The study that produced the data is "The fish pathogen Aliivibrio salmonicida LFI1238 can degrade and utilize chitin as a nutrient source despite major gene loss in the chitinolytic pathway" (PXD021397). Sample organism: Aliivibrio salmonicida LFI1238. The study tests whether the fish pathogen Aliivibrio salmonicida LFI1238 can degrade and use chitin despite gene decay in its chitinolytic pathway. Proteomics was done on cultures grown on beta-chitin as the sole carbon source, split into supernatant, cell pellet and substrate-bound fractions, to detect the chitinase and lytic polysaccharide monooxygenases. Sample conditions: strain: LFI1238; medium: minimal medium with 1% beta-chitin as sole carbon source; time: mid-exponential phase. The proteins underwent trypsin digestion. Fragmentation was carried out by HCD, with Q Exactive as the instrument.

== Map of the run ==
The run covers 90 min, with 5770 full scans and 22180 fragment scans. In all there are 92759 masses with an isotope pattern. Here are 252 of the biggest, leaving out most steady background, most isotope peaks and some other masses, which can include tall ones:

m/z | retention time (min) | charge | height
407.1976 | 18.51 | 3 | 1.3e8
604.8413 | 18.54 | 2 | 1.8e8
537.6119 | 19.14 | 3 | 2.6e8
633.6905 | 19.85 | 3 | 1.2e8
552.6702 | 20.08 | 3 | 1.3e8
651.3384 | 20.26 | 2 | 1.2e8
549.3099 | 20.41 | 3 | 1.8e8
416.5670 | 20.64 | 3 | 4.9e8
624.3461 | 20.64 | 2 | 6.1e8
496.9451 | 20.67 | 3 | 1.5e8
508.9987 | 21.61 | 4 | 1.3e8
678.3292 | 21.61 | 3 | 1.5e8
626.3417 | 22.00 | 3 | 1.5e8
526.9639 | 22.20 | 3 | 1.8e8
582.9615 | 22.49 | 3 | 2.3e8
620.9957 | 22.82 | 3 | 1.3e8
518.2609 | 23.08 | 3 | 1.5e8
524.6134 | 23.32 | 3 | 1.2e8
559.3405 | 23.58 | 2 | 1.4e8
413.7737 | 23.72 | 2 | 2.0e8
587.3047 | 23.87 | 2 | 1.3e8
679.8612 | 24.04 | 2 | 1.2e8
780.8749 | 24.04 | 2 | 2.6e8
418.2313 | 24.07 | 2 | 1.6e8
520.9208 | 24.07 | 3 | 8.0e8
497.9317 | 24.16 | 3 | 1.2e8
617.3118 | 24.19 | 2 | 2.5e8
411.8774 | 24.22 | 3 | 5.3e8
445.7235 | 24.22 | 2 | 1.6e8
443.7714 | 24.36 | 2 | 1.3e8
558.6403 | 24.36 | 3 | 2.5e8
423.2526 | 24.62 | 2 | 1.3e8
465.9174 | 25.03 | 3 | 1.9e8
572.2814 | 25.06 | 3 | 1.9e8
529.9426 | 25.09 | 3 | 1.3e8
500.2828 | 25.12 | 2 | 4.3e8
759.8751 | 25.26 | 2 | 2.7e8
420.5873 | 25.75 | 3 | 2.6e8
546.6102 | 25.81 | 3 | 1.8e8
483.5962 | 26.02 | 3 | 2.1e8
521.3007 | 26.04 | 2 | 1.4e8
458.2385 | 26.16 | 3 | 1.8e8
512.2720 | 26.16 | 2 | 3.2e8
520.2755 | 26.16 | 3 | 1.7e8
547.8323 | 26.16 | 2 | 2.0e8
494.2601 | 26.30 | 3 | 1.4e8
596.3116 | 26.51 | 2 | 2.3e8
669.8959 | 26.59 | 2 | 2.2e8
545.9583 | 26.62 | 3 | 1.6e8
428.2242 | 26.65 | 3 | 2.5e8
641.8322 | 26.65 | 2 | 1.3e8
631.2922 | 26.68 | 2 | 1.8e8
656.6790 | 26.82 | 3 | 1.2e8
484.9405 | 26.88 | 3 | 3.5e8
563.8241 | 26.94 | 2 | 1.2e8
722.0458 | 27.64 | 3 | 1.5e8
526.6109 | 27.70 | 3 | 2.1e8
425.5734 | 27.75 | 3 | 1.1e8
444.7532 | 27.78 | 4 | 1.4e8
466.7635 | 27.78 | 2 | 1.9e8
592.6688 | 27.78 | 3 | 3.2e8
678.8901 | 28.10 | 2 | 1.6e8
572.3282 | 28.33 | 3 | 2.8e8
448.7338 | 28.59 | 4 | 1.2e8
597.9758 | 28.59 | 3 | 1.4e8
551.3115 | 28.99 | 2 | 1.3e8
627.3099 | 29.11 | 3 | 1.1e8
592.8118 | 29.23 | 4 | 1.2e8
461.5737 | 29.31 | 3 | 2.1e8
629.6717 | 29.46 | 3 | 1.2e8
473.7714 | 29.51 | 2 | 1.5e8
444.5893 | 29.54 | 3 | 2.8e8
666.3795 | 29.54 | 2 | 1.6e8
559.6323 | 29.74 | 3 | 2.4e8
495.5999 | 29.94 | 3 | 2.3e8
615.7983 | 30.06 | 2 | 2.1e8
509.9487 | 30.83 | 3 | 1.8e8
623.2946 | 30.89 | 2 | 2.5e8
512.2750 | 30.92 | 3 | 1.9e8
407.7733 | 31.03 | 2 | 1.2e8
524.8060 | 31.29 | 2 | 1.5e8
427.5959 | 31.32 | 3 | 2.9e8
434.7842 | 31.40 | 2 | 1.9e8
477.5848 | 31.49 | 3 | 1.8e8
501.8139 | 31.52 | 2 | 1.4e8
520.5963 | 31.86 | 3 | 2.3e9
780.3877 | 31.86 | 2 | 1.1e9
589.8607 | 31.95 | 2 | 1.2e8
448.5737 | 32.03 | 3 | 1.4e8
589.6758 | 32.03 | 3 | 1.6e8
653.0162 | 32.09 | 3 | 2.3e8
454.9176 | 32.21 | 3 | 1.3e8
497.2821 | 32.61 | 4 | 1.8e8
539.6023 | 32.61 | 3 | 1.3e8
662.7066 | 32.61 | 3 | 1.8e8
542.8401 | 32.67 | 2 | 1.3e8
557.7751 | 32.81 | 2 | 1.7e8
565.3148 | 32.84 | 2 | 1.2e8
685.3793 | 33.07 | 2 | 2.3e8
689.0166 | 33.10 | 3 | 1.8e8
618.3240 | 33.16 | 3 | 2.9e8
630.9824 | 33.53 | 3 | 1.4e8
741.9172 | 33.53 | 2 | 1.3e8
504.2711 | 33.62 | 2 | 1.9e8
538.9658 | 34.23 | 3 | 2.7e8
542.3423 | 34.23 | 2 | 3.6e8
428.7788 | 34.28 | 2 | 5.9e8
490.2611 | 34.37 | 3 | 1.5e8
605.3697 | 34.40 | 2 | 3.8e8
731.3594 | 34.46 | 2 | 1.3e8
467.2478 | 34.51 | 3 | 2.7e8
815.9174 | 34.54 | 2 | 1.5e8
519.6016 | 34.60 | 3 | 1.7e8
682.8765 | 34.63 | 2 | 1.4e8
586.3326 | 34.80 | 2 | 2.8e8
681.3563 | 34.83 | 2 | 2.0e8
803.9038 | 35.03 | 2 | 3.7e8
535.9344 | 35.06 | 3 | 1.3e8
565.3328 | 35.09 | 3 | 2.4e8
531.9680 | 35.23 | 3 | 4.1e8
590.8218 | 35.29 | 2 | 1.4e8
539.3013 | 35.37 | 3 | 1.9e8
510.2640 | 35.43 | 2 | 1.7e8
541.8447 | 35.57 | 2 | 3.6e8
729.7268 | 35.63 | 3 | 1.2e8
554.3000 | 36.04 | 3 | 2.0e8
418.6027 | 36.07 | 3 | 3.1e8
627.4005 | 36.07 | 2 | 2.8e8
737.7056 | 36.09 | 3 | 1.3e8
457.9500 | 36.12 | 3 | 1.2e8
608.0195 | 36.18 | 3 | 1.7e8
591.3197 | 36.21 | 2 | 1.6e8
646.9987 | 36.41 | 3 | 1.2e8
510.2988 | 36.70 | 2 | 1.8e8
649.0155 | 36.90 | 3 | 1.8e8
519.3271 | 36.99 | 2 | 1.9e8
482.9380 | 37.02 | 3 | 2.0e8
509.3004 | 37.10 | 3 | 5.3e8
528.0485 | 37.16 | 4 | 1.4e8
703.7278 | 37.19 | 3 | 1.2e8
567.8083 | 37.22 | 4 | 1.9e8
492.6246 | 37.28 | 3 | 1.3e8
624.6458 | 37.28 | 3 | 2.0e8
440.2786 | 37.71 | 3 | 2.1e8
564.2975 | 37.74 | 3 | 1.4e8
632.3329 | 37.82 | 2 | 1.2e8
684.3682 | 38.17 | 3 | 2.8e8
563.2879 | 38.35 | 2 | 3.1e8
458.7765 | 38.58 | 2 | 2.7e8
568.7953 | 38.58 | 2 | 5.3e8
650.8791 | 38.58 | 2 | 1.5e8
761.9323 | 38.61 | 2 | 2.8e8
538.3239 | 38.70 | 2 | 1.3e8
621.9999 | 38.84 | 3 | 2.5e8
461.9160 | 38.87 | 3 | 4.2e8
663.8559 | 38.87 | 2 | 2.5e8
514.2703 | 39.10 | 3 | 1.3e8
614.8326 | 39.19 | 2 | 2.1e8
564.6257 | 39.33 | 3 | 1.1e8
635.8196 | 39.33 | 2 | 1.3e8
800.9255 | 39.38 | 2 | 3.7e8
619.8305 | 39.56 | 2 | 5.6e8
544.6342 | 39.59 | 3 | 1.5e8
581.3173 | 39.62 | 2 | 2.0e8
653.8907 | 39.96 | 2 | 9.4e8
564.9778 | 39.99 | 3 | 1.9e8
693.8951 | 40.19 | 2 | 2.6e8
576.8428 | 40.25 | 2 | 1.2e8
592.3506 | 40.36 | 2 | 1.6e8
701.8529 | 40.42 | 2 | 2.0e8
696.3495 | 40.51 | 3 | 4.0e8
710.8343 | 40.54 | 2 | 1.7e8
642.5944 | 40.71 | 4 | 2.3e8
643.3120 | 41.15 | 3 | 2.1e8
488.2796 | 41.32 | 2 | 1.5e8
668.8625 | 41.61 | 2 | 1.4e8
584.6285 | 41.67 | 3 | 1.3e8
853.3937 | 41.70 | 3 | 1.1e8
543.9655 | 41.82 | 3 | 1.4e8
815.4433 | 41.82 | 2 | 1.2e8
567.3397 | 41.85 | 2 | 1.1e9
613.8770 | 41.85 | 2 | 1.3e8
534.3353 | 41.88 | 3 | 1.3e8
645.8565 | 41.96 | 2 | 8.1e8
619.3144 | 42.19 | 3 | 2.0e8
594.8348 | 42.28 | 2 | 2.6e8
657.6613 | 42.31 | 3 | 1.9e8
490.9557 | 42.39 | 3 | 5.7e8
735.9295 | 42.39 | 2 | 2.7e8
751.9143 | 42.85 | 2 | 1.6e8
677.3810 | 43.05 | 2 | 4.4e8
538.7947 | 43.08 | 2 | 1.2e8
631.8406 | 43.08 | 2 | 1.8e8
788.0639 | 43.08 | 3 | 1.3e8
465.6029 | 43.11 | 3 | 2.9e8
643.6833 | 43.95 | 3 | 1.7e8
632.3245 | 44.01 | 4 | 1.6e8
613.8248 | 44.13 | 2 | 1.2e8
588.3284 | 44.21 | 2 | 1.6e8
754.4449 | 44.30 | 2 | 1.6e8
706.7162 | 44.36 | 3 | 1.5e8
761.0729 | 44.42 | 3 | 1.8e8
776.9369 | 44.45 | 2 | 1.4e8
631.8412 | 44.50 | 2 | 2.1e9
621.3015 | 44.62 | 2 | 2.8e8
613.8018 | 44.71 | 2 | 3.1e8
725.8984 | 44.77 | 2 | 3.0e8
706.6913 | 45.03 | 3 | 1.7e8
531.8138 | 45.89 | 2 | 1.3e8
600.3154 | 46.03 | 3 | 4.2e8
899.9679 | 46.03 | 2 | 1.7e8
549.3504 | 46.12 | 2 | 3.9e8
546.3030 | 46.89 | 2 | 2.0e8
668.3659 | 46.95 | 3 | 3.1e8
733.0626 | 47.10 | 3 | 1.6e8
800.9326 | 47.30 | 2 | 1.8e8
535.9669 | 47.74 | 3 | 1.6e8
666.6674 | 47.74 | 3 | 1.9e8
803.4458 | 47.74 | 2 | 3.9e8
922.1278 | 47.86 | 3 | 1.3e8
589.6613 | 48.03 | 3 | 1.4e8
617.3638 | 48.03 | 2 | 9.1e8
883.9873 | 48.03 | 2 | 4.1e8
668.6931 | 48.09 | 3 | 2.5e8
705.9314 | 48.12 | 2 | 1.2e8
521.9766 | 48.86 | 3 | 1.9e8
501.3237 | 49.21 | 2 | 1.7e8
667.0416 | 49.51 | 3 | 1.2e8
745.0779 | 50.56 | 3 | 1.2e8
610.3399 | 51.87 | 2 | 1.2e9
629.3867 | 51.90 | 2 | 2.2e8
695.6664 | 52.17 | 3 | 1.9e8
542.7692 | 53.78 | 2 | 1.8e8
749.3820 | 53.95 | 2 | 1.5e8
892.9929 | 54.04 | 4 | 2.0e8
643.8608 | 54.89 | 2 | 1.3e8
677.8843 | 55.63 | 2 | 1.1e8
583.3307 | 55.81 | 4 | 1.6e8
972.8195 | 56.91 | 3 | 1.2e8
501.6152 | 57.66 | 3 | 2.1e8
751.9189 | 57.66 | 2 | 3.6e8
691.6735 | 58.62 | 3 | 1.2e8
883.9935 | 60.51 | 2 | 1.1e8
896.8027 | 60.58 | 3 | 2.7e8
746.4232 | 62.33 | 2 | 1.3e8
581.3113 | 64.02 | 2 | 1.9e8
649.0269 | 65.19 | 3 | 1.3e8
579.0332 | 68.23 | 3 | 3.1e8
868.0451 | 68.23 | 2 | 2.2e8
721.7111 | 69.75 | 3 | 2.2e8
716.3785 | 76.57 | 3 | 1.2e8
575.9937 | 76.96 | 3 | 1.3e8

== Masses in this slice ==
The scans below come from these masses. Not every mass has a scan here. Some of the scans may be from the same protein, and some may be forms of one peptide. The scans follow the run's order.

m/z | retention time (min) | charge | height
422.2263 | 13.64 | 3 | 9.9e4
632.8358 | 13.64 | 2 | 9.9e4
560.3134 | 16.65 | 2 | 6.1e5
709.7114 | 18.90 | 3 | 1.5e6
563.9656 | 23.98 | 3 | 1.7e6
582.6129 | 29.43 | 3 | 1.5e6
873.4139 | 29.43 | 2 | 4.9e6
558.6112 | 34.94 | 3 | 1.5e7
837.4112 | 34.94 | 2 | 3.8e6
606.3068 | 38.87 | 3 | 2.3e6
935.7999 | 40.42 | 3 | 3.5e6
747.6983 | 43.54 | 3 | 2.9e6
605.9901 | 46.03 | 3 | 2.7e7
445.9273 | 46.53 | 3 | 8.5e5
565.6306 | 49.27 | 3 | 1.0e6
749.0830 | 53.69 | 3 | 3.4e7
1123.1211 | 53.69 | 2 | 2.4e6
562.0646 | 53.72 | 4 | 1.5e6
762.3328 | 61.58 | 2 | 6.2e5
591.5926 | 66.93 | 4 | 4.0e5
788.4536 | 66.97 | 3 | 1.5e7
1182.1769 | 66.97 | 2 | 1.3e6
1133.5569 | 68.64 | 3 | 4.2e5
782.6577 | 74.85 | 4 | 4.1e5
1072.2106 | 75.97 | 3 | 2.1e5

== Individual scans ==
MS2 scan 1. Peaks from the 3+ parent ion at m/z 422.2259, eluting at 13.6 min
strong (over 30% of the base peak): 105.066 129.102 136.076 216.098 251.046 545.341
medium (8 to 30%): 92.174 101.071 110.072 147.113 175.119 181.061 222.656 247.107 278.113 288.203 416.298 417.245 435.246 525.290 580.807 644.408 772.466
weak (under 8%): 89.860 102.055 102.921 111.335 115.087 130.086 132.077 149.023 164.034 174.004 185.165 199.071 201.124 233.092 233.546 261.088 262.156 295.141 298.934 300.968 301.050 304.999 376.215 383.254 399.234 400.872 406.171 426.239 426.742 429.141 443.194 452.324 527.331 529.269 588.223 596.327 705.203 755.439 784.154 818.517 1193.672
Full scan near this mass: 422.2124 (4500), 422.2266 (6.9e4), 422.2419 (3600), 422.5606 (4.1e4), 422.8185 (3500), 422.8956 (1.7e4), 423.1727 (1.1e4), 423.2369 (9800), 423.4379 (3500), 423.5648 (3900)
Suggested sequence: SQYNQVEIRK (confident)
Annotation:
immonium Q: 101.07
immonium E: 102.06
y1-H2O: 129.10
y1-NH3: 130.09
immonium Y: 136.08
y1: 147.11
b2-NH3: 199.07
b2: 216.10
internal EIR: 399.23
internal QYN: 406.17
y3: 416.30
y7-NH3++: 435.25
y8++: 525.29
y4-H2O: 527.33
y4: 545.34
y9-NH3++: 580.81
y5: 644.41
y6-NH3: 755.44
y6: 772.47

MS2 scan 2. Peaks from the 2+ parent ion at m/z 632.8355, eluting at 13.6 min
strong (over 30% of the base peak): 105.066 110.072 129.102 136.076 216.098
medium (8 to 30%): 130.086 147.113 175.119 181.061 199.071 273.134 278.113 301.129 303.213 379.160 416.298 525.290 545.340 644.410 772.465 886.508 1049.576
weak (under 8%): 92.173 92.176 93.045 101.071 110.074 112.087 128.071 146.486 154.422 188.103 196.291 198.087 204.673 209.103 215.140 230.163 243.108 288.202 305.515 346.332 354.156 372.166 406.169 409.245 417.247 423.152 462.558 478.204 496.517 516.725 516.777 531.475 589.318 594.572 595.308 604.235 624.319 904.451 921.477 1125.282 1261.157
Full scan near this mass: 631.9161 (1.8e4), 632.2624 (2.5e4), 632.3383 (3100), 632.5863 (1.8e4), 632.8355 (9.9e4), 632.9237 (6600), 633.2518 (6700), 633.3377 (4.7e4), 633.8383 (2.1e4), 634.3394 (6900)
Same neutral mass as scan 1, in a different charge state and at about the same time. The peaks in common include scan 1's b2, y1, y3, y4, y5, y6 and y8++.
Suggested sequence: SQYNQVEIRK (confident)
Annotation:
immonium Q: 101.07
immonium R-NH3: 112.09
y1-H2O: 129.10
y1-NH3: 130.09
immonium Y: 136.08
y1: 147.11
a2: 188.10
b2-H2O: 198.09
b2-NH3: 199.07
b2: 216.10
internal NQ: 243.11
internal YN: 278.11
y2: 303.21
b3: 379.16
internal QYN: 406.17
y3: 416.30
y8-NH3++: 516.78
y8++: 525.29
y4: 545.34
y9++: 589.32
b5-NH3: 604.24
parent-NH3++: 624.32
y5: 644.41
y6: 772.47
y7: 886.51
y8: 1049.58

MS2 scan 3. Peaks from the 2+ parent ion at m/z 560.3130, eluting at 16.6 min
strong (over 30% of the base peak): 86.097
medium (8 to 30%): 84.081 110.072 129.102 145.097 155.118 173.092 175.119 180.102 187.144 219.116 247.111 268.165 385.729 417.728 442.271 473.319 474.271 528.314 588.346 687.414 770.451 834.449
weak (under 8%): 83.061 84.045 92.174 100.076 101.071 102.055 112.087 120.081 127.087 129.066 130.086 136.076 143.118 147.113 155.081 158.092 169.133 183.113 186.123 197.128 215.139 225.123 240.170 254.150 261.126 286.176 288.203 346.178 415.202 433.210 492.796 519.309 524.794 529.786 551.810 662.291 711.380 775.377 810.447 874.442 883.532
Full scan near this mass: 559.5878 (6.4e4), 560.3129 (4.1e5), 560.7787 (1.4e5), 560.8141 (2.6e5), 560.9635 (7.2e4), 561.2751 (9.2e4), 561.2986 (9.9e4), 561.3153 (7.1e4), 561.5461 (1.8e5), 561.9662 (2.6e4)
Suggested sequence: ATIM(+15.99)VDGKLR (confident)
Annotation:
immonium K-NH3: 84.08
immonium L/I: 86.10
immonium R-NH3: 112.09
a2: 145.10
b2-H2O: 155.08
y1-NH3: 158.09
b2: 173.09
y1: 175.12
internal GK: 186.12
internal TI-CO: 187.14
internal TI-H2O: 197.13
internal TI: 215.14
internal IM(+15.99): 261.13
b3-H2O: 268.17
b3: 286.18
y2: 288.20
y7-CH4SO++: 385.73
b4-H2O: 415.20
y7++: 417.73
b4: 433.21
y8-CH4SO++: 442.27
y4: 473.32
y8++: 474.27
y9-CH4SO++: 492.80
y9++: 524.79
parent-CH4SO++: 528.31
y5: 588.35
y6: 687.41
y7-CH4SO: 770.45
y7: 834.45
y8-CH4SO: 883.53
Likely co-fragmented peptide: M(+15.99)VVIEM(+15.99)NPR (2+), giving b2 247.11, b3 346.18, y5 662.29, y6 775.38, y7 874.44

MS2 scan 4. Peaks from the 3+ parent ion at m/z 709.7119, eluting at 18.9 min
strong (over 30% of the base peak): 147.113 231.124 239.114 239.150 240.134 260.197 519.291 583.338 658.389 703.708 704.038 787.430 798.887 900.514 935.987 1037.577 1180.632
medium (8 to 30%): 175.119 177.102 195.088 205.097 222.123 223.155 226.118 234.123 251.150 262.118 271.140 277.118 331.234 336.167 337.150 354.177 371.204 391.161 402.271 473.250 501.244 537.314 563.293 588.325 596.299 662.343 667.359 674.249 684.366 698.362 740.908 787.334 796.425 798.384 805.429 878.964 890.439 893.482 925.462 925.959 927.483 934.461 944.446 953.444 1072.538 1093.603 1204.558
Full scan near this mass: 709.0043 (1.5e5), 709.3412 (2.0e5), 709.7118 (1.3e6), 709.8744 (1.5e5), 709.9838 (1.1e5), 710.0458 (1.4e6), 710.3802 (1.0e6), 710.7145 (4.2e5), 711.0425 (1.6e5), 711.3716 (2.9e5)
Suggested sequence: QKNFELSDKHIEGAQAALK (confident)
Annotation:
y1: 147.11
b3-H2O++: 177.10
internal HI-CO: 223.16
internal NF-CO: 234.12
b2-H2O: 239.15
b2-NH3: 240.13
internal HI: 251.15
y2: 260.20
internal NF: 262.12
internal AQA: 271.14
internal FE: 277.12
y3: 331.23
b3-NH3: 354.18
b3: 371.20
internal NFE: 391.16
y4: 402.27
b4-NH3: 501.24
y10++: 519.29
y11++: 583.34
y7: 658.39
b11-NH3++: 662.34
y13++: 684.37
parent-H2O+++: 703.71
parent-NH3+++: 704.04
y14++: 740.91
y8: 787.43
y15-H2O++: 796.43
y15++: 805.43
y16++: 878.96
b16-NH3++: 890.44
y9: 900.51
b17-H2O++: 925.46
b17-NH3++: 925.96
b17++: 934.46
y17++: 935.99
b8-H2O: 944.45
y10: 1037.58
b9-H2O: 1072.54
Likely co-fragmented peptide: THSSLGLADFSKR (2+), giving y1 175.12, b2 239.11, y4 537.31, y8 893.48, y10 1093.60, y11 1180.63

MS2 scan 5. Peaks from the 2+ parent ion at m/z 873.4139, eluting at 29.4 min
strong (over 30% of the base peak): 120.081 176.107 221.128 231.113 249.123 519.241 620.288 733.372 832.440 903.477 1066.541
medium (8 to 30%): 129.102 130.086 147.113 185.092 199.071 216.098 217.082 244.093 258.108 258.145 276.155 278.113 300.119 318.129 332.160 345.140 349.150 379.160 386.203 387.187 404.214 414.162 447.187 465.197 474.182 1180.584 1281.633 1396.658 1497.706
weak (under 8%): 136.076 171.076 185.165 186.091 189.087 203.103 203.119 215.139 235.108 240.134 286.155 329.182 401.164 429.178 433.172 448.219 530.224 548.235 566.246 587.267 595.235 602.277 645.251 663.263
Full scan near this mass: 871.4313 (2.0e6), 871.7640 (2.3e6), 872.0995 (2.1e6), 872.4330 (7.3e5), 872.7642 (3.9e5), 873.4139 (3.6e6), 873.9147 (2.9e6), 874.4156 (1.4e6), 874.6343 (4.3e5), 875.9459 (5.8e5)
Suggested sequence: FTTDTNYAVITDQEK (confident)
Annotation:
immonium F: 120.08
y1-H2O: 129.10
y1-NH3: 130.09
immonium Y: 136.08
y1: 147.11
internal TT-H2O: 185.09
internal TD-CO: 189.09
internal TD-H2O: 199.07
internal TT: 203.10
internal IT: 215.14
internal TN: 216.10
internal TD: 217.08
a2: 221.13
b2-H2O: 231.11
internal YA: 235.11
internal DQ: 244.09
b2: 249.12
internal QE: 258.11
y2-H2O: 258.15
y2: 276.16
internal NY: 278.11
internal TTD-H2O: 300.12
internal TTD: 318.13
b3-H2O: 332.16
internal TDQ: 345.14
internal NYA: 349.15
internal TNY: 379.16
y3-H2O: 386.20
y3-NH3: 387.19
y3: 404.21
b4-H2O: 447.19
internal NYAV: 448.22
b4: 465.20
internal TDQE: 474.18
y4: 519.24
b5-H2O: 548.24
b5: 566.25
y5-H2O: 602.28
y5: 620.29
b6-NH3: 663.26
y6: 733.37
y7: 832.44
y8: 903.48
y9: 1066.54
y10: 1180.58
y11: 1281.63
y12: 1396.66
y13: 1497.71

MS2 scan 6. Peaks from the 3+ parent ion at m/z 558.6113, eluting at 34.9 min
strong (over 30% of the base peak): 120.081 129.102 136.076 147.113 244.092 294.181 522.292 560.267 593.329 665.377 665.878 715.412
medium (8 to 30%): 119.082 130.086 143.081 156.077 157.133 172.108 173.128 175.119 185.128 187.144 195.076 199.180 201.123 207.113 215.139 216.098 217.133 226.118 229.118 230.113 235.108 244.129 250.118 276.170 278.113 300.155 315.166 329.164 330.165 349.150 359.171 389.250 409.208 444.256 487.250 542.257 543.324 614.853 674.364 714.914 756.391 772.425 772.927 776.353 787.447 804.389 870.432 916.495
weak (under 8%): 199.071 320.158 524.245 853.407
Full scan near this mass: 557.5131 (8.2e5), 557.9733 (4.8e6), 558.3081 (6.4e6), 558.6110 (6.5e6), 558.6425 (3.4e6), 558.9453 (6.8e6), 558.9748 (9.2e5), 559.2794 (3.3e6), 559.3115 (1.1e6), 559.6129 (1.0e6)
Suggested sequence: AADKSSPFNYALDFK (confident)
Annotation:
immonium F: 120.08
y1-H2O: 129.10
y1-NH3: 130.09
immonium Y: 136.08
b2: 143.08
y1: 147.11
internal AL-CO: 157.13
internal AL: 185.13
internal LD-CO: 201.12
internal YA-CO: 207.11
internal LD: 229.12
a3: 230.11
internal YA: 235.11
internal DK: 244.13
internal NY-CO: 250.12
y2-H2O: 276.17
internal NY: 278.11
y2: 294.18
internal ALD: 300.16
internal ADK: 315.17
b7-H2O++: 320.16
b7++: 329.16
internal NYA: 349.15
internal PFN: 359.17
y3: 409.21
y4: 522.29
b6-H2O: 542.26
b6: 560.27
y5: 593.33
y6: 756.39
b8: 804.39
y7-NH3: 853.41
y7: 870.43

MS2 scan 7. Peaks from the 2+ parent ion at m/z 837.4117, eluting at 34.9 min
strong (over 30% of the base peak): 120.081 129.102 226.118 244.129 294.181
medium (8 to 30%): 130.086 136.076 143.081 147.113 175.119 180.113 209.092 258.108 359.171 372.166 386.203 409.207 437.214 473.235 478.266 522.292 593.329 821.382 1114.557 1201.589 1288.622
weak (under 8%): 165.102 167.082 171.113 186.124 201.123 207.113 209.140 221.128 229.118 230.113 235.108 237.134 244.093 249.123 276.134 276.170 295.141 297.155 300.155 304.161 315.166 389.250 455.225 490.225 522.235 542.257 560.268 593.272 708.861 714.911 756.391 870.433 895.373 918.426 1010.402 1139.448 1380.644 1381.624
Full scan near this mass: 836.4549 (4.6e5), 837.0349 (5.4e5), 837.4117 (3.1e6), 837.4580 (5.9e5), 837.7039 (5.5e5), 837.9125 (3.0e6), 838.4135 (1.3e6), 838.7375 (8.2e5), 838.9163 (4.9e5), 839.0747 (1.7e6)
The same neutral mass as scan 6, in a different charge state and at about the same time. Recurring here: that scan's b6, y1, y2, y3, y4, y5, y6 and y7.
Suggested sequence: AADKSSPFNYALDFK (confident)
Annotation:
immonium F: 120.08
y1-H2O: 129.10
y1-NH3: 130.09
immonium Y: 136.08
b2: 143.08
y1: 147.11
internal LD-CO: 201.12
internal YA-CO: 207.11
internal LD: 229.12
a3: 230.11
internal YA: 235.11
internal DK: 244.13
b3: 258.11
y2-H2O: 276.17
y2: 294.18
internal ALD: 300.16
internal ADK: 315.17
internal PFN: 359.17
b4: 386.20
y3: 409.21
b5-H2O: 455.23
b5: 473.24
internal PFNY: 522.24
y4: 522.29
b6-H2O: 542.26
b6: 560.27
internal PFNYA: 593.27
y5: 593.33
y12++: 708.86
y6: 756.39
y7: 870.43
b9: 918.43
y9: 1114.56
y10: 1201.59
y11: 1288.62
b13: 1380.64

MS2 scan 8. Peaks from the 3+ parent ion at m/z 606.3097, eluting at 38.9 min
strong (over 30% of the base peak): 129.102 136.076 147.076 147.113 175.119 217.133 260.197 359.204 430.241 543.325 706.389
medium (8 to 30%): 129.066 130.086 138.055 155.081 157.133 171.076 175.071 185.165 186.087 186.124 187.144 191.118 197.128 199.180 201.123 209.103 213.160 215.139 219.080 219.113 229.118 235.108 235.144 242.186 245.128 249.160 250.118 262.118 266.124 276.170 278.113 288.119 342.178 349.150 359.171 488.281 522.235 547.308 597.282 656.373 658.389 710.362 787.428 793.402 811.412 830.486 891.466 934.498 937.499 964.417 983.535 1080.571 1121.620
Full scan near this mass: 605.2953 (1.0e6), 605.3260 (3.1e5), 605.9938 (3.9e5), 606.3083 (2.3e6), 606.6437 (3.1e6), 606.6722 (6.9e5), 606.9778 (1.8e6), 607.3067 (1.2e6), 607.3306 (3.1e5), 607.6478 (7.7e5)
Suggested sequence: SSPFNYALDFKTADIK (probable)
Annotation:
y1-H2O: 129.10
y1-NH3: 130.09
immonium Y: 136.08
a2: 147.08
y1: 147.11
b2: 175.07
y2-H2O: 242.19
y2: 260.20
internal TAD: 288.12
internal NYA: 349.15
internal PFN: 359.17
internal PFNY: 522.24
y5: 547.31
y8: 937.50
y10: 1121.62
Likely co-fragmented peptide: AHGVTMLTLGQYLAPSR (3+), giving y1 175.12, b2 209.10, b3 266.12, y3 359.20, y4 430.24, y5 543.33, b6 597.28, y6 706.39, b7 710.36, b8 811.41, y8 891.47

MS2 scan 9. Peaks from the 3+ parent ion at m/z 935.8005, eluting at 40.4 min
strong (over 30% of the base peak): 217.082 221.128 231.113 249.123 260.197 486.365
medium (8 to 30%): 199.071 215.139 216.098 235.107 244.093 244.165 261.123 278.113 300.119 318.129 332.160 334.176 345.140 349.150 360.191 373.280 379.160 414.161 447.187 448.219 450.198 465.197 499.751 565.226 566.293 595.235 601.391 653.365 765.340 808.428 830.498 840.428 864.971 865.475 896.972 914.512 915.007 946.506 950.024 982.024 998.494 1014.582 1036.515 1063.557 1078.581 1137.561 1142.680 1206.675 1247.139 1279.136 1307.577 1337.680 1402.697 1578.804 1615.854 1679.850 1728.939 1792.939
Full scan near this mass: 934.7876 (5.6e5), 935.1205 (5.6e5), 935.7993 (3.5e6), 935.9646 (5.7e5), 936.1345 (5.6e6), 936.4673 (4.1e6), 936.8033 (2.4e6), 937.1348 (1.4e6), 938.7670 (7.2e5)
Against scan 5, this peptide measures about 1059.57 Da heavier. The peaks in common include scan 5's b2 and b4. Shifted by that mass: scan 5's y1 to 1206.68 (y10 here), y4 to 1578.80 (y13 here), y5 to 1679.85 (y14 here), y6 to 1792.94 (y15 here).
Suggested sequence: FTTDTNYAVITDQEKTM(+15.99)TQDLLLK (confident)
Annotation:
internal TD-H2O: 199.07
internal IT: 215.14
internal TN: 216.10
internal TD: 217.08
a2: 221.13
b2-H2O: 231.11
internal YA: 235.11
internal DQ: 244.09
b2: 249.12
y2: 260.20
internal NY: 278.11
internal TTD-H2O: 300.12
internal TTD: 318.13
b3-H2O: 332.16
internal YAV: 334.18
internal TDQ: 345.14
internal NYA: 349.15
y3: 373.28
internal TNY: 379.16
b4-H2O: 447.19
internal NYAV: 448.22
internal TNYA: 450.20
b4: 465.20
y4: 486.37
y5: 601.39
y14-CH4SO++: 808.43
y7: 830.50
y14++: 840.43
y15-CH4SO++: 864.97
y15-CH4SO++ iso1: 865.48
y15++: 896.97
y16-CH4SO++: 914.51
y16-CH4SO++ iso1: 915.01
y16++: 946.51
y17-CH4SO++: 950.02
y17++: 982.02
y9-CH4SO: 1014.58
y18++: 1063.56
y9: 1078.58
y10-CH4SO: 1142.68
y10: 1206.68
y22-CH4SO++: 1247.14
y22++: 1279.14
y13: 1578.80
y14-CH4SO: 1615.85
y14: 1679.85
y15-CH4SO: 1728.94
y15: 1792.94

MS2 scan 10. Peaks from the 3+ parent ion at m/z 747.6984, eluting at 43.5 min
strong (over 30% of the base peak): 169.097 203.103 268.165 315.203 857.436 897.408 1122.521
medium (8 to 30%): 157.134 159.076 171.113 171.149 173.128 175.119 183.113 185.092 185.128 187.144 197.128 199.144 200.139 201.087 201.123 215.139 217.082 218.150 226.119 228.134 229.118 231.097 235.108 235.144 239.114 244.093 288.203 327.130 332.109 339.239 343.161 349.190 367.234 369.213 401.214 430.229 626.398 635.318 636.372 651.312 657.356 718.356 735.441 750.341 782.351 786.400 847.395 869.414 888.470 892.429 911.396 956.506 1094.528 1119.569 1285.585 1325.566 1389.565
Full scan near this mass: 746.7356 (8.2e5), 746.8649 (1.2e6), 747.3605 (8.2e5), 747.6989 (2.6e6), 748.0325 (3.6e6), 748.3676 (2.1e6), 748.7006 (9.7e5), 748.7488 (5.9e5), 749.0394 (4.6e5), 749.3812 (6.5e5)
Suggested sequence: TETFRDFPQYVAENLDPAK (confident)
Annotation:
y2-H2O: 200.14
y2-NH3: 201.12
a2: 203.10
y2: 218.15
b2: 231.10
y3: 315.20
internal NLD: 343.16
y4: 430.23
b5: 635.32
y6: 657.36
b6: 750.34
y7: 786.40
y8: 857.44
a7: 869.41
b7: 897.41
y9: 956.51
a9: 1094.53
y10: 1119.57
b9: 1122.52
b10: 1285.59

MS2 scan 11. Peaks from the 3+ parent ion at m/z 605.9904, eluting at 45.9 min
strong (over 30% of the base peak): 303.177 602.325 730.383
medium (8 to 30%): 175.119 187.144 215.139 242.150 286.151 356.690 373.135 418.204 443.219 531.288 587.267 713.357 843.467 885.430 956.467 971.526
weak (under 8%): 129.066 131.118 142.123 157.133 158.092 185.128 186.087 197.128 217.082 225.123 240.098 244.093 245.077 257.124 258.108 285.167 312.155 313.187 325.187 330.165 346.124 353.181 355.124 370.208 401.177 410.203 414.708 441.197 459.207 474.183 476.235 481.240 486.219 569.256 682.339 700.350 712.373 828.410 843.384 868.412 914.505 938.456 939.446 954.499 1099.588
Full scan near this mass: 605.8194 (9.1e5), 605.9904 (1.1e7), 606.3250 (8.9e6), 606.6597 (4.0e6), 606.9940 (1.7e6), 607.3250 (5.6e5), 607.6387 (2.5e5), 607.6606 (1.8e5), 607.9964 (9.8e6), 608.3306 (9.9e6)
Suggested sequence: unassigned

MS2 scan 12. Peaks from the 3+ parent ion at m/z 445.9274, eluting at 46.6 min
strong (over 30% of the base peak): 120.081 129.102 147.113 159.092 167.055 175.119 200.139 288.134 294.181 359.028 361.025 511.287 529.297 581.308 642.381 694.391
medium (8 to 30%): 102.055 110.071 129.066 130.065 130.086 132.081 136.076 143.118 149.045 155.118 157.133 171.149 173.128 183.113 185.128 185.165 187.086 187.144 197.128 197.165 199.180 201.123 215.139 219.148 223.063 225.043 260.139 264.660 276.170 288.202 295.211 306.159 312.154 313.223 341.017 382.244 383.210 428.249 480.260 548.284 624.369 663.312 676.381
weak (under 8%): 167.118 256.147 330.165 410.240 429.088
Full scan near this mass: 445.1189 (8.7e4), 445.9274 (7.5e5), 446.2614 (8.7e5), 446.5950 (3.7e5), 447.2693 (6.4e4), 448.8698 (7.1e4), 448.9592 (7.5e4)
Suggested sequence: KAIDTLLTWFK (confident)
Annotation:
immonium F: 120.08
y1-H2O: 129.10
y1-NH3: 130.09
y1: 147.11
internal AI-CO: 157.13
immonium W: 159.09
b2-NH3: 183.11
internal AI: 185.13
internal TL-CO: 187.14
internal TL-H2O: 197.13
b2: 200.14
internal TL: 215.14
b5-H2O++: 256.15
internal TW-CO: 260.14
y2-H2O: 276.17
internal TW: 288.13
y2: 294.18
b3-H2O: 295.21
internal IDT-H2O: 312.15
b3: 313.22
internal IDT: 330.17
b4-H2O: 410.24
b4: 428.25
y3: 480.26
b5-H2O: 511.29
b5: 529.30
internal LTWF: 548.28
y4: 581.31
b6-H2O: 624.37
b6: 642.38
y5-H2O: 676.38
y5: 694.39

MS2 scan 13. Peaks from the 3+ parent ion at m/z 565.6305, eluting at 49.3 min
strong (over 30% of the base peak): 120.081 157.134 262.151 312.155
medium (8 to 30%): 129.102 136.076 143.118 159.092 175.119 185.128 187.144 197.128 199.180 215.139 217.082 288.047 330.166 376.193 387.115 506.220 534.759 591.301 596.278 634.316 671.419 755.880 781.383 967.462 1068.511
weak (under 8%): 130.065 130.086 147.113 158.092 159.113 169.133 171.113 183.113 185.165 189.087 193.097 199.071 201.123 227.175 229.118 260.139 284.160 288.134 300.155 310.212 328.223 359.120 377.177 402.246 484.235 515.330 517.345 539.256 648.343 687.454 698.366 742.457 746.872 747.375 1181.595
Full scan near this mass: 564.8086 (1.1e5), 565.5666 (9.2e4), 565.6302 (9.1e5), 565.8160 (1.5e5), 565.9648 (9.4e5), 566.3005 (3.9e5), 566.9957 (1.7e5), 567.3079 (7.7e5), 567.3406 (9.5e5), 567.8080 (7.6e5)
Suggested sequence: AIDTLLTWFKEDSR (confident)
Annotation:
immonium F: 120.08
a2: 157.13
y1-NH3: 158.09
immonium W: 159.09
y1: 175.12
b2: 185.13
internal TL-CO: 187.14
internal DT-CO: 189.09
internal TL-H2O: 197.13
internal DT-H2O: 199.07
internal LL-CO: 199.18
internal ID-CO: 201.12
internal TL: 215.14
internal DT: 217.08
internal LL: 227.18
internal ID: 229.12
internal TW-CO: 260.14
y2: 262.15
internal TW: 288.13
b3: 300.16
internal TLL-H2O: 310.21
internal IDT-H2O: 312.16
internal TLL: 328.22
internal IDT: 330.17
y3: 377.18
y7++: 484.24
y4: 506.22
y8++: 534.76
y9++: 591.30
y5: 634.32
y11++: 698.37
y12-H2O++: 746.87
y12-H2O++ iso1: 747.38
y12++: 755.88
y6: 781.38
y7: 967.46
y8: 1068.51
y9: 1181.60

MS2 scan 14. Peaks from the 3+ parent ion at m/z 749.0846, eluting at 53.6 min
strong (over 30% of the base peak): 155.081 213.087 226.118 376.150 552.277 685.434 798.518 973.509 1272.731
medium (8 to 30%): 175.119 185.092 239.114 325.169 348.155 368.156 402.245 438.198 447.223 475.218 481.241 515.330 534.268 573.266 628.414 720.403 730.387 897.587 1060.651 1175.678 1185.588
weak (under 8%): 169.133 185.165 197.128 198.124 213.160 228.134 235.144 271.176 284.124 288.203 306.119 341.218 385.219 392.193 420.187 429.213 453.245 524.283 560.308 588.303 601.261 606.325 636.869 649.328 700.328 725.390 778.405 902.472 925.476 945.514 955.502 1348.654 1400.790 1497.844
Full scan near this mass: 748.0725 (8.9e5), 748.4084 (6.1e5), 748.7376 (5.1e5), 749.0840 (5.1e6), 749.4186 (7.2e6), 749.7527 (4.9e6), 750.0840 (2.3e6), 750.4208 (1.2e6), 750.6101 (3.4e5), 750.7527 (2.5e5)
Suggested sequence: HTEIAPVPGAPDYVLGIINLR (confident)
Annotation:
internal PG: 155.08
internal PV-CO: 169.13
y1: 175.12
internal PD-CO: 185.09
internal VL-CO: 185.17
internal PV: 197.13
internal PD: 213.09
internal VL: 213.16
internal PGA: 226.12
internal IN: 228.13
b2: 239.11
y2-NH3: 271.18
internal APD: 284.12
y2: 288.20
b6++: 325.17
internal IIN: 341.22
b3: 368.16
internal PDY: 376.15
y3-NH3: 385.22
y3: 402.25
internal PGAPD: 438.20
a4: 453.25
internal PDYV: 475.22
b4: 481.24
y4: 515.33
a5: 524.28
b5-H2O: 534.27
b5: 552.28
internal PDYVL: 588.30
internal PGAPDY: 601.26
y5: 628.41
y11++: 636.87
b6: 649.33
y6: 685.43
b7-H2O: 730.39
y7: 798.52
y8: 897.59
b9: 902.47
a10: 945.51
b10-H2O: 955.50
b10: 973.51
y9: 1060.65
y10: 1175.68
b12: 1185.59
y11: 1272.73
b13: 1348.65
y13: 1400.79
y14: 1497.84

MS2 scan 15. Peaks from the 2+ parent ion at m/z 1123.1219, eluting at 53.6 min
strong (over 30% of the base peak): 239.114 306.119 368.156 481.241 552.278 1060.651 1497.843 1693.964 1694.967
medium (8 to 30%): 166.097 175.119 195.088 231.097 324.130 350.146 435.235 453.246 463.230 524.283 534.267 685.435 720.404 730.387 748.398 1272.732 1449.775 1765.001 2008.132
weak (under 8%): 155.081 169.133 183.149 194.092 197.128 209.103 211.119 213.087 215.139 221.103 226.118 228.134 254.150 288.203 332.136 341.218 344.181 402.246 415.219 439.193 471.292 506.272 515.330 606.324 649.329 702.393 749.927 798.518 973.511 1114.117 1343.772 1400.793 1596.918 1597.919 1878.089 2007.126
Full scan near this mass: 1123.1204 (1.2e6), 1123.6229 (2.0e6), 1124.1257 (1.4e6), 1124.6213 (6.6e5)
Same neutral mass as scan 14, in a different charge state and at about the same time. The peaks in common include scan 14's y3, y4, y6, y7, y9, y11, y13 and y14.
Suggested sequence: HTEIAPVPGAPDYVLGIINLR (confident)
Annotation:
internal PG: 155.08
internal PV-CO: 169.13
y1: 175.12
internal PV: 197.13
a2: 211.12
internal PD: 213.09
b2-H2O: 221.10
internal PGA: 226.12
internal IN: 228.13
internal TE: 231.10
b2: 239.11
internal VPG: 254.15
y2: 288.20
internal IIN: 341.22
internal TEI: 344.18
b3-H2O: 350.15
b3: 368.16
y3: 402.25
internal TEIA: 415.22
a4: 453.25
b4-H2O: 463.23
b4: 481.24
y4: 515.33
a5: 524.28
b5-H2O: 534.27
b5: 552.28
b6: 649.33
y6: 685.44
a7: 720.40
b7-H2O: 730.39
b7: 748.40
y7: 798.52
b10: 973.51
y9: 1060.65
parent-H2O++: 1114.12
y11: 1272.73
y12: 1343.77
y13: 1400.79
y14: 1497.84
y15: 1596.92
y15 iso1: 1597.92
y16: 1693.96
y16 iso1: 1694.97
y17: 1765.00
y18: 1878.09
y19: 2007.13
y19 iso1: 2008.13

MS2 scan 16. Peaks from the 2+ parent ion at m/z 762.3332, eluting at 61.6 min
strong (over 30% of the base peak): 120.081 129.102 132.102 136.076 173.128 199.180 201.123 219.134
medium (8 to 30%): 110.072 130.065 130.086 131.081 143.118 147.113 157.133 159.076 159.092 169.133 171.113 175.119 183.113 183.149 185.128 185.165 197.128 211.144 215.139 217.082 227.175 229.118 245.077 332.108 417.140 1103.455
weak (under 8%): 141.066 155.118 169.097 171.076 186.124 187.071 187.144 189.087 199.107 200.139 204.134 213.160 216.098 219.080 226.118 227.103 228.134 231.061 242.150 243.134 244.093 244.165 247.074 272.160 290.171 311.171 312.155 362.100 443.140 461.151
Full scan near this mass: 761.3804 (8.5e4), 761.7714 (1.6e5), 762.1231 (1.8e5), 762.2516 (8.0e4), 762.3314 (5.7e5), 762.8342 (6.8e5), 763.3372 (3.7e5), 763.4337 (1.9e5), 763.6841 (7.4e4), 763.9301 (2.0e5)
Suggested sequence: LLSEDEWDDMASL (probable)
Annotation:
y1: 132.10
immonium W: 159.09
a2: 199.18
y2-H2O: 201.12
y2: 219.13
b2: 227.18
y3-H2O: 272.16
y3: 290.17
internal SED: 332.11
internal DDM: 362.10
internal WDD: 417.14
internal SEDE: 461.15
b9: 1103.46

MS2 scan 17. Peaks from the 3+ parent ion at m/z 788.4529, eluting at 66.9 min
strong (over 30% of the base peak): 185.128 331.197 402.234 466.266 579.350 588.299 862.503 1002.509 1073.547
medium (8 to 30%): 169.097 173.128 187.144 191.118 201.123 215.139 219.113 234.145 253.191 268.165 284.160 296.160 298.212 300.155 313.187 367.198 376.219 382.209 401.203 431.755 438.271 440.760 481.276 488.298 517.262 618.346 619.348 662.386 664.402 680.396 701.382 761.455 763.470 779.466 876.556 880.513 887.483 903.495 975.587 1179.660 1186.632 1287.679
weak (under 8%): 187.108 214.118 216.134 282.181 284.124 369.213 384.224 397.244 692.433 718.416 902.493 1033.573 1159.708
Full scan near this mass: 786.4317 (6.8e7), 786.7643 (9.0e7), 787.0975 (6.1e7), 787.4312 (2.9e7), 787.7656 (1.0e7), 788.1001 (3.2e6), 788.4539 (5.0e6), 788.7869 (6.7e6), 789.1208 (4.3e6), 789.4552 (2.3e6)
Suggested sequence: IALPPTAVITVTLADVSLADAPSK (confident)
Annotation:
internal AP: 169.10
internal TV-CO: 173.13
b2: 185.13
internal VS: 187.11
internal IT-CO: 187.14
internal TV: 201.12
internal IT: 215.14
y2-H2O: 216.13
y2: 234.15
internal ALP: 282.18
internal DAP: 284.12
internal PPT: 296.16
b3: 298.21
internal LAD: 300.16
y3-H2O: 313.19
y3: 331.20
internal PPTA: 367.20
internal PTAV: 369.21
y4-H2O: 384.22
internal TLAD: 401.20
y4: 402.23
internal PPTAV: 466.27
y5: 517.26
internal PPTAVI: 579.35
y6: 588.30
b7: 664.40
y7: 701.38
b8: 763.47
b9: 876.56
y9: 887.48
y10: 1002.51
y21++: 1033.57
y11: 1073.55
b12-H2O: 1159.71
y12: 1186.63
y13: 1287.68

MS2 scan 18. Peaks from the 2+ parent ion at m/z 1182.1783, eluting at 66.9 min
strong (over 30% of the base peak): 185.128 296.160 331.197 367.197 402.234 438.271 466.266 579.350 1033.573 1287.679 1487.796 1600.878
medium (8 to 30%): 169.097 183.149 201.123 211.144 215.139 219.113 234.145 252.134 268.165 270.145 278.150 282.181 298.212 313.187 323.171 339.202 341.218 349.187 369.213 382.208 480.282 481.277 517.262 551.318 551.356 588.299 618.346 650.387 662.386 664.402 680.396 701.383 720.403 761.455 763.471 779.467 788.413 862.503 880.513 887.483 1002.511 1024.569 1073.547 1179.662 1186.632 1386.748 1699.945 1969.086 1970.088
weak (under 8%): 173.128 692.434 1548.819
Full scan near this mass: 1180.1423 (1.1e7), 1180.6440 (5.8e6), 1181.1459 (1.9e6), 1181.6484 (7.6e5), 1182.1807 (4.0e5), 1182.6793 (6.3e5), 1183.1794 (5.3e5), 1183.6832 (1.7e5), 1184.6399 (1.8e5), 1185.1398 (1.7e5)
Same neutral mass as scan 17, in a different charge state and at about the same time. Recurring here: scan 17's y6, y7, y9, y10, y11, y12, y13 and y21++.
Suggested sequence: IALPPTAVITVTLADVSLADAPSK (confident)
Annotation:
internal AP: 169.10
internal TV-CO: 173.13
internal LP-CO: 183.15
b2: 185.13
internal TV: 201.12
internal LP: 211.14
internal IT: 215.14
y2: 234.15
internal PTA-H2O: 252.13
internal PTA: 270.15
internal PPT-H2O: 278.15
internal ALP: 282.18
internal PPT: 296.16
b3: 298.21
y3-H2O: 313.19
y3: 331.20
internal PPTA: 367.20
internal PTAV: 369.21
y4: 402.23
internal PPTAV: 466.27
y5: 517.26
internal PPTAVI: 579.35
y6: 588.30
b7: 664.40
y7: 701.38
b8: 763.47
y8: 788.41
y9: 887.48
y10: 1002.51
y21-H2O++: 1024.57
y21++: 1033.57
y11: 1073.55
y12: 1186.63
y13: 1287.68
y14: 1386.75
y15: 1487.80
y16: 1600.88
y17: 1699.95
y20: 1969.09
y20 iso1: 1970.09

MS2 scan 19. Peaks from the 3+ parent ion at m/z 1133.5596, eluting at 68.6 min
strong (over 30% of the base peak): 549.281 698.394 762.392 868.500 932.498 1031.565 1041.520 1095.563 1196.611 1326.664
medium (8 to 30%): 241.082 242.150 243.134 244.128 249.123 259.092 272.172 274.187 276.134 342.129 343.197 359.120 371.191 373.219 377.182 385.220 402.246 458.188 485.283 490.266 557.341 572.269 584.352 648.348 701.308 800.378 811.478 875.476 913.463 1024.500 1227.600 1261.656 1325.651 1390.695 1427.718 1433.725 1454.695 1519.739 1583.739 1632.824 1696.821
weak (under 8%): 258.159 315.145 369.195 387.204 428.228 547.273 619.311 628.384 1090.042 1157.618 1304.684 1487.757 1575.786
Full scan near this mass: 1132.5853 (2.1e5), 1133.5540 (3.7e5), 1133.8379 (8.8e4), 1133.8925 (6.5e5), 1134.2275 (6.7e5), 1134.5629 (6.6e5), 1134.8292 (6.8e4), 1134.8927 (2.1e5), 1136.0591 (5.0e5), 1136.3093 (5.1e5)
Suggested sequence: DKVNDEVLQWVTFQLEEETYGINVM(+15.99)QVR (confident)
Annotation:
internal EE-H2O: 241.08
internal LQ: 242.15
internal LE: 243.13
b2: 244.13
internal TF: 249.12
internal EE: 259.09
y2: 274.19
internal FQ: 276.13
internal QW: 315.15
b3: 343.20
internal NDE: 359.12
internal WVT-H2O: 369.20
internal QLE: 371.19
internal TFQ: 377.18
y3-NH3: 385.22
internal WVT: 387.20
y3: 402.25
internal LQW: 428.23
internal VNDE: 458.19
y4-CH4SO: 485.28
internal TFQL: 490.27
y4: 549.28
b5: 572.27
y5-CH4SO: 584.35
y5: 648.35
y6-CH4SO: 698.39
b6: 701.31
y6: 762.39
b7: 800.38
y7-CH4SO: 811.48
y8-CH4SO: 868.50
y7: 875.48
b8: 913.46
y8: 932.50
b9-NH3: 1024.50
y9-CH4SO: 1031.57
b9: 1041.52
y9: 1095.56
y10: 1196.61
b10: 1227.60
y11-CH4SO: 1261.66
y11: 1325.65
b11: 1326.66
y12-CH4SO: 1390.70
b12: 1427.72
y12: 1454.70
y25-H2O++: 1519.74
y13: 1583.74
y14-CH4SO: 1632.82
y14: 1696.82

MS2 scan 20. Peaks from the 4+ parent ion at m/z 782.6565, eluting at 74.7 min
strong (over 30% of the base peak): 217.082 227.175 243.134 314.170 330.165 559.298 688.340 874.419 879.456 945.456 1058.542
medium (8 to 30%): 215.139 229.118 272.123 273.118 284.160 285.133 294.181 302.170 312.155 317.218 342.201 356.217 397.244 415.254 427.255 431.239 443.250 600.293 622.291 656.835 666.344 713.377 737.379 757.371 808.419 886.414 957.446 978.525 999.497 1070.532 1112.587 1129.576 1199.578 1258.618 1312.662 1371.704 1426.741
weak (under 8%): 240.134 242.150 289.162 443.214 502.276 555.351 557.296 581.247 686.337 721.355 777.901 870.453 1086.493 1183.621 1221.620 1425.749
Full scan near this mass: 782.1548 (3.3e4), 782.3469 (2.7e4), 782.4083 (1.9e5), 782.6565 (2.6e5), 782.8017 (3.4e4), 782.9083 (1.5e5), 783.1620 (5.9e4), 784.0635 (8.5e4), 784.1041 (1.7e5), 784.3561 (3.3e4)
Suggested sequence: no peptide assigned

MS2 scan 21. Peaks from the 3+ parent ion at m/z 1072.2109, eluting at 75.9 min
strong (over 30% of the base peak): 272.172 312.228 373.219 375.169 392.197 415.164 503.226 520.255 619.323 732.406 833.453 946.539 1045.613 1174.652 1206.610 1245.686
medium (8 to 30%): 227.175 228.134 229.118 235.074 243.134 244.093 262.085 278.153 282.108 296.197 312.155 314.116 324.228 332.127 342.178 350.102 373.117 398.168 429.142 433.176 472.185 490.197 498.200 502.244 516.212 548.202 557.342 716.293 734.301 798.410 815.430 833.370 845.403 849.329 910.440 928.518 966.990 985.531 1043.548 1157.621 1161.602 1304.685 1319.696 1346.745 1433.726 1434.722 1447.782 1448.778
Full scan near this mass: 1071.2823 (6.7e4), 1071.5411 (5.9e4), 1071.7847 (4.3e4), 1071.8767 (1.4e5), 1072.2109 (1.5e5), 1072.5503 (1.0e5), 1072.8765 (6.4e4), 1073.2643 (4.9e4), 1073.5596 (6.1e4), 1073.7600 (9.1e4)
Suggested sequence: not identified

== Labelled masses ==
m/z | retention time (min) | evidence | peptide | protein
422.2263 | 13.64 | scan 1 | SQYNQVEIRK | cheW
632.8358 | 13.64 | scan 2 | SQYNQVEIRK | cheW
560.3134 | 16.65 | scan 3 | ATIM(+15.99)VDGKLR | Lipoprotein (B6EH72)
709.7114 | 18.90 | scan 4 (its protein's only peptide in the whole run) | QKNFELSDKHIEGAQAALK | chbA (rests on one peptide)
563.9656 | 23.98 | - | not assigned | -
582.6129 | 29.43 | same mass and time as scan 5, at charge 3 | FTTDTNYAVITDQEK | Lipoprotein (B6EH72)
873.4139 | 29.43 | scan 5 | FTTDTNYAVITDQEK | Lipoprotein (B6EH72)
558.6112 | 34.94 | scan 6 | AADKSSPFNYALDFK | Lipoprotein (B6EH72)
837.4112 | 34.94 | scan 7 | AADKSSPFNYALDFK | Lipoprotein (B6EH72)
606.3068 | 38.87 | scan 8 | SSPFNYALDFKTADIK | Lipoprotein (B6EH72)
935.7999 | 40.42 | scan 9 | FTTDTNYAVITDQEKTM(+15.99)TQDLLLK | Lipoprotein (B6EH72)
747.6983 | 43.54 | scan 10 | TETFRDFPQYVAENLDPAK | trhO
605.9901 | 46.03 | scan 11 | not assigned | -
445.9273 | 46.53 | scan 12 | KAIDTLLTWFK | trhO
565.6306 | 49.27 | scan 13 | AIDTLLTWFKEDSR | trhO
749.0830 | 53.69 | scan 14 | HTEIAPVPGAPDYVLGIINLR | cheW
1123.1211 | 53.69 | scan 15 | HTEIAPVPGAPDYVLGIINLR | cheW
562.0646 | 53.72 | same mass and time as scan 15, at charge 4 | HTEIAPVPGAPDYVLGIINLR | cheW
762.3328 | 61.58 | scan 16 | LLSEDEWDDMASL | cheW
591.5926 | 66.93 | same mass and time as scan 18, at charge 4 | IALPPTAVITVTLADVSLADAPSK | Lipoprotein (B6EH72)
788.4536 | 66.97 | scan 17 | IALPPTAVITVTLADVSLADAPSK | Lipoprotein (B6EH72)
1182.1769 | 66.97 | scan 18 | IALPPTAVITVTLADVSLADAPSK | Lipoprotein (B6EH72)
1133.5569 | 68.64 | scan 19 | DKVNDEVLQWVTFQLEEETYGINVM(+15.99)QVR | cheW
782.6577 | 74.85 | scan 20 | not assigned | -
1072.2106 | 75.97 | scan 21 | not assigned | -

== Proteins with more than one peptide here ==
- Scans 1, 2, 14, 15, 16 and 19: 4 peptides of Chemotaxis protein CheW (cheW, B6EJB3). These scans cover residues 2-39, 44-64 and 152-164 of its 164 residues.
- Scans 3, 5, 6, 7, 8, 9, 17 and 18: 6 peptides of Lipoprotein (VSAL_I1969, B6EH72). These scans cover residues 65-88, 97-116 and 125-158 of its 162 residues.
- Scans 10, 12 and 13: 3 peptides of tRNA uridine(34) hydroxylase (trhO, B6EQJ5). These scans cover residues 54-68 and 151-169 of its 326 residues.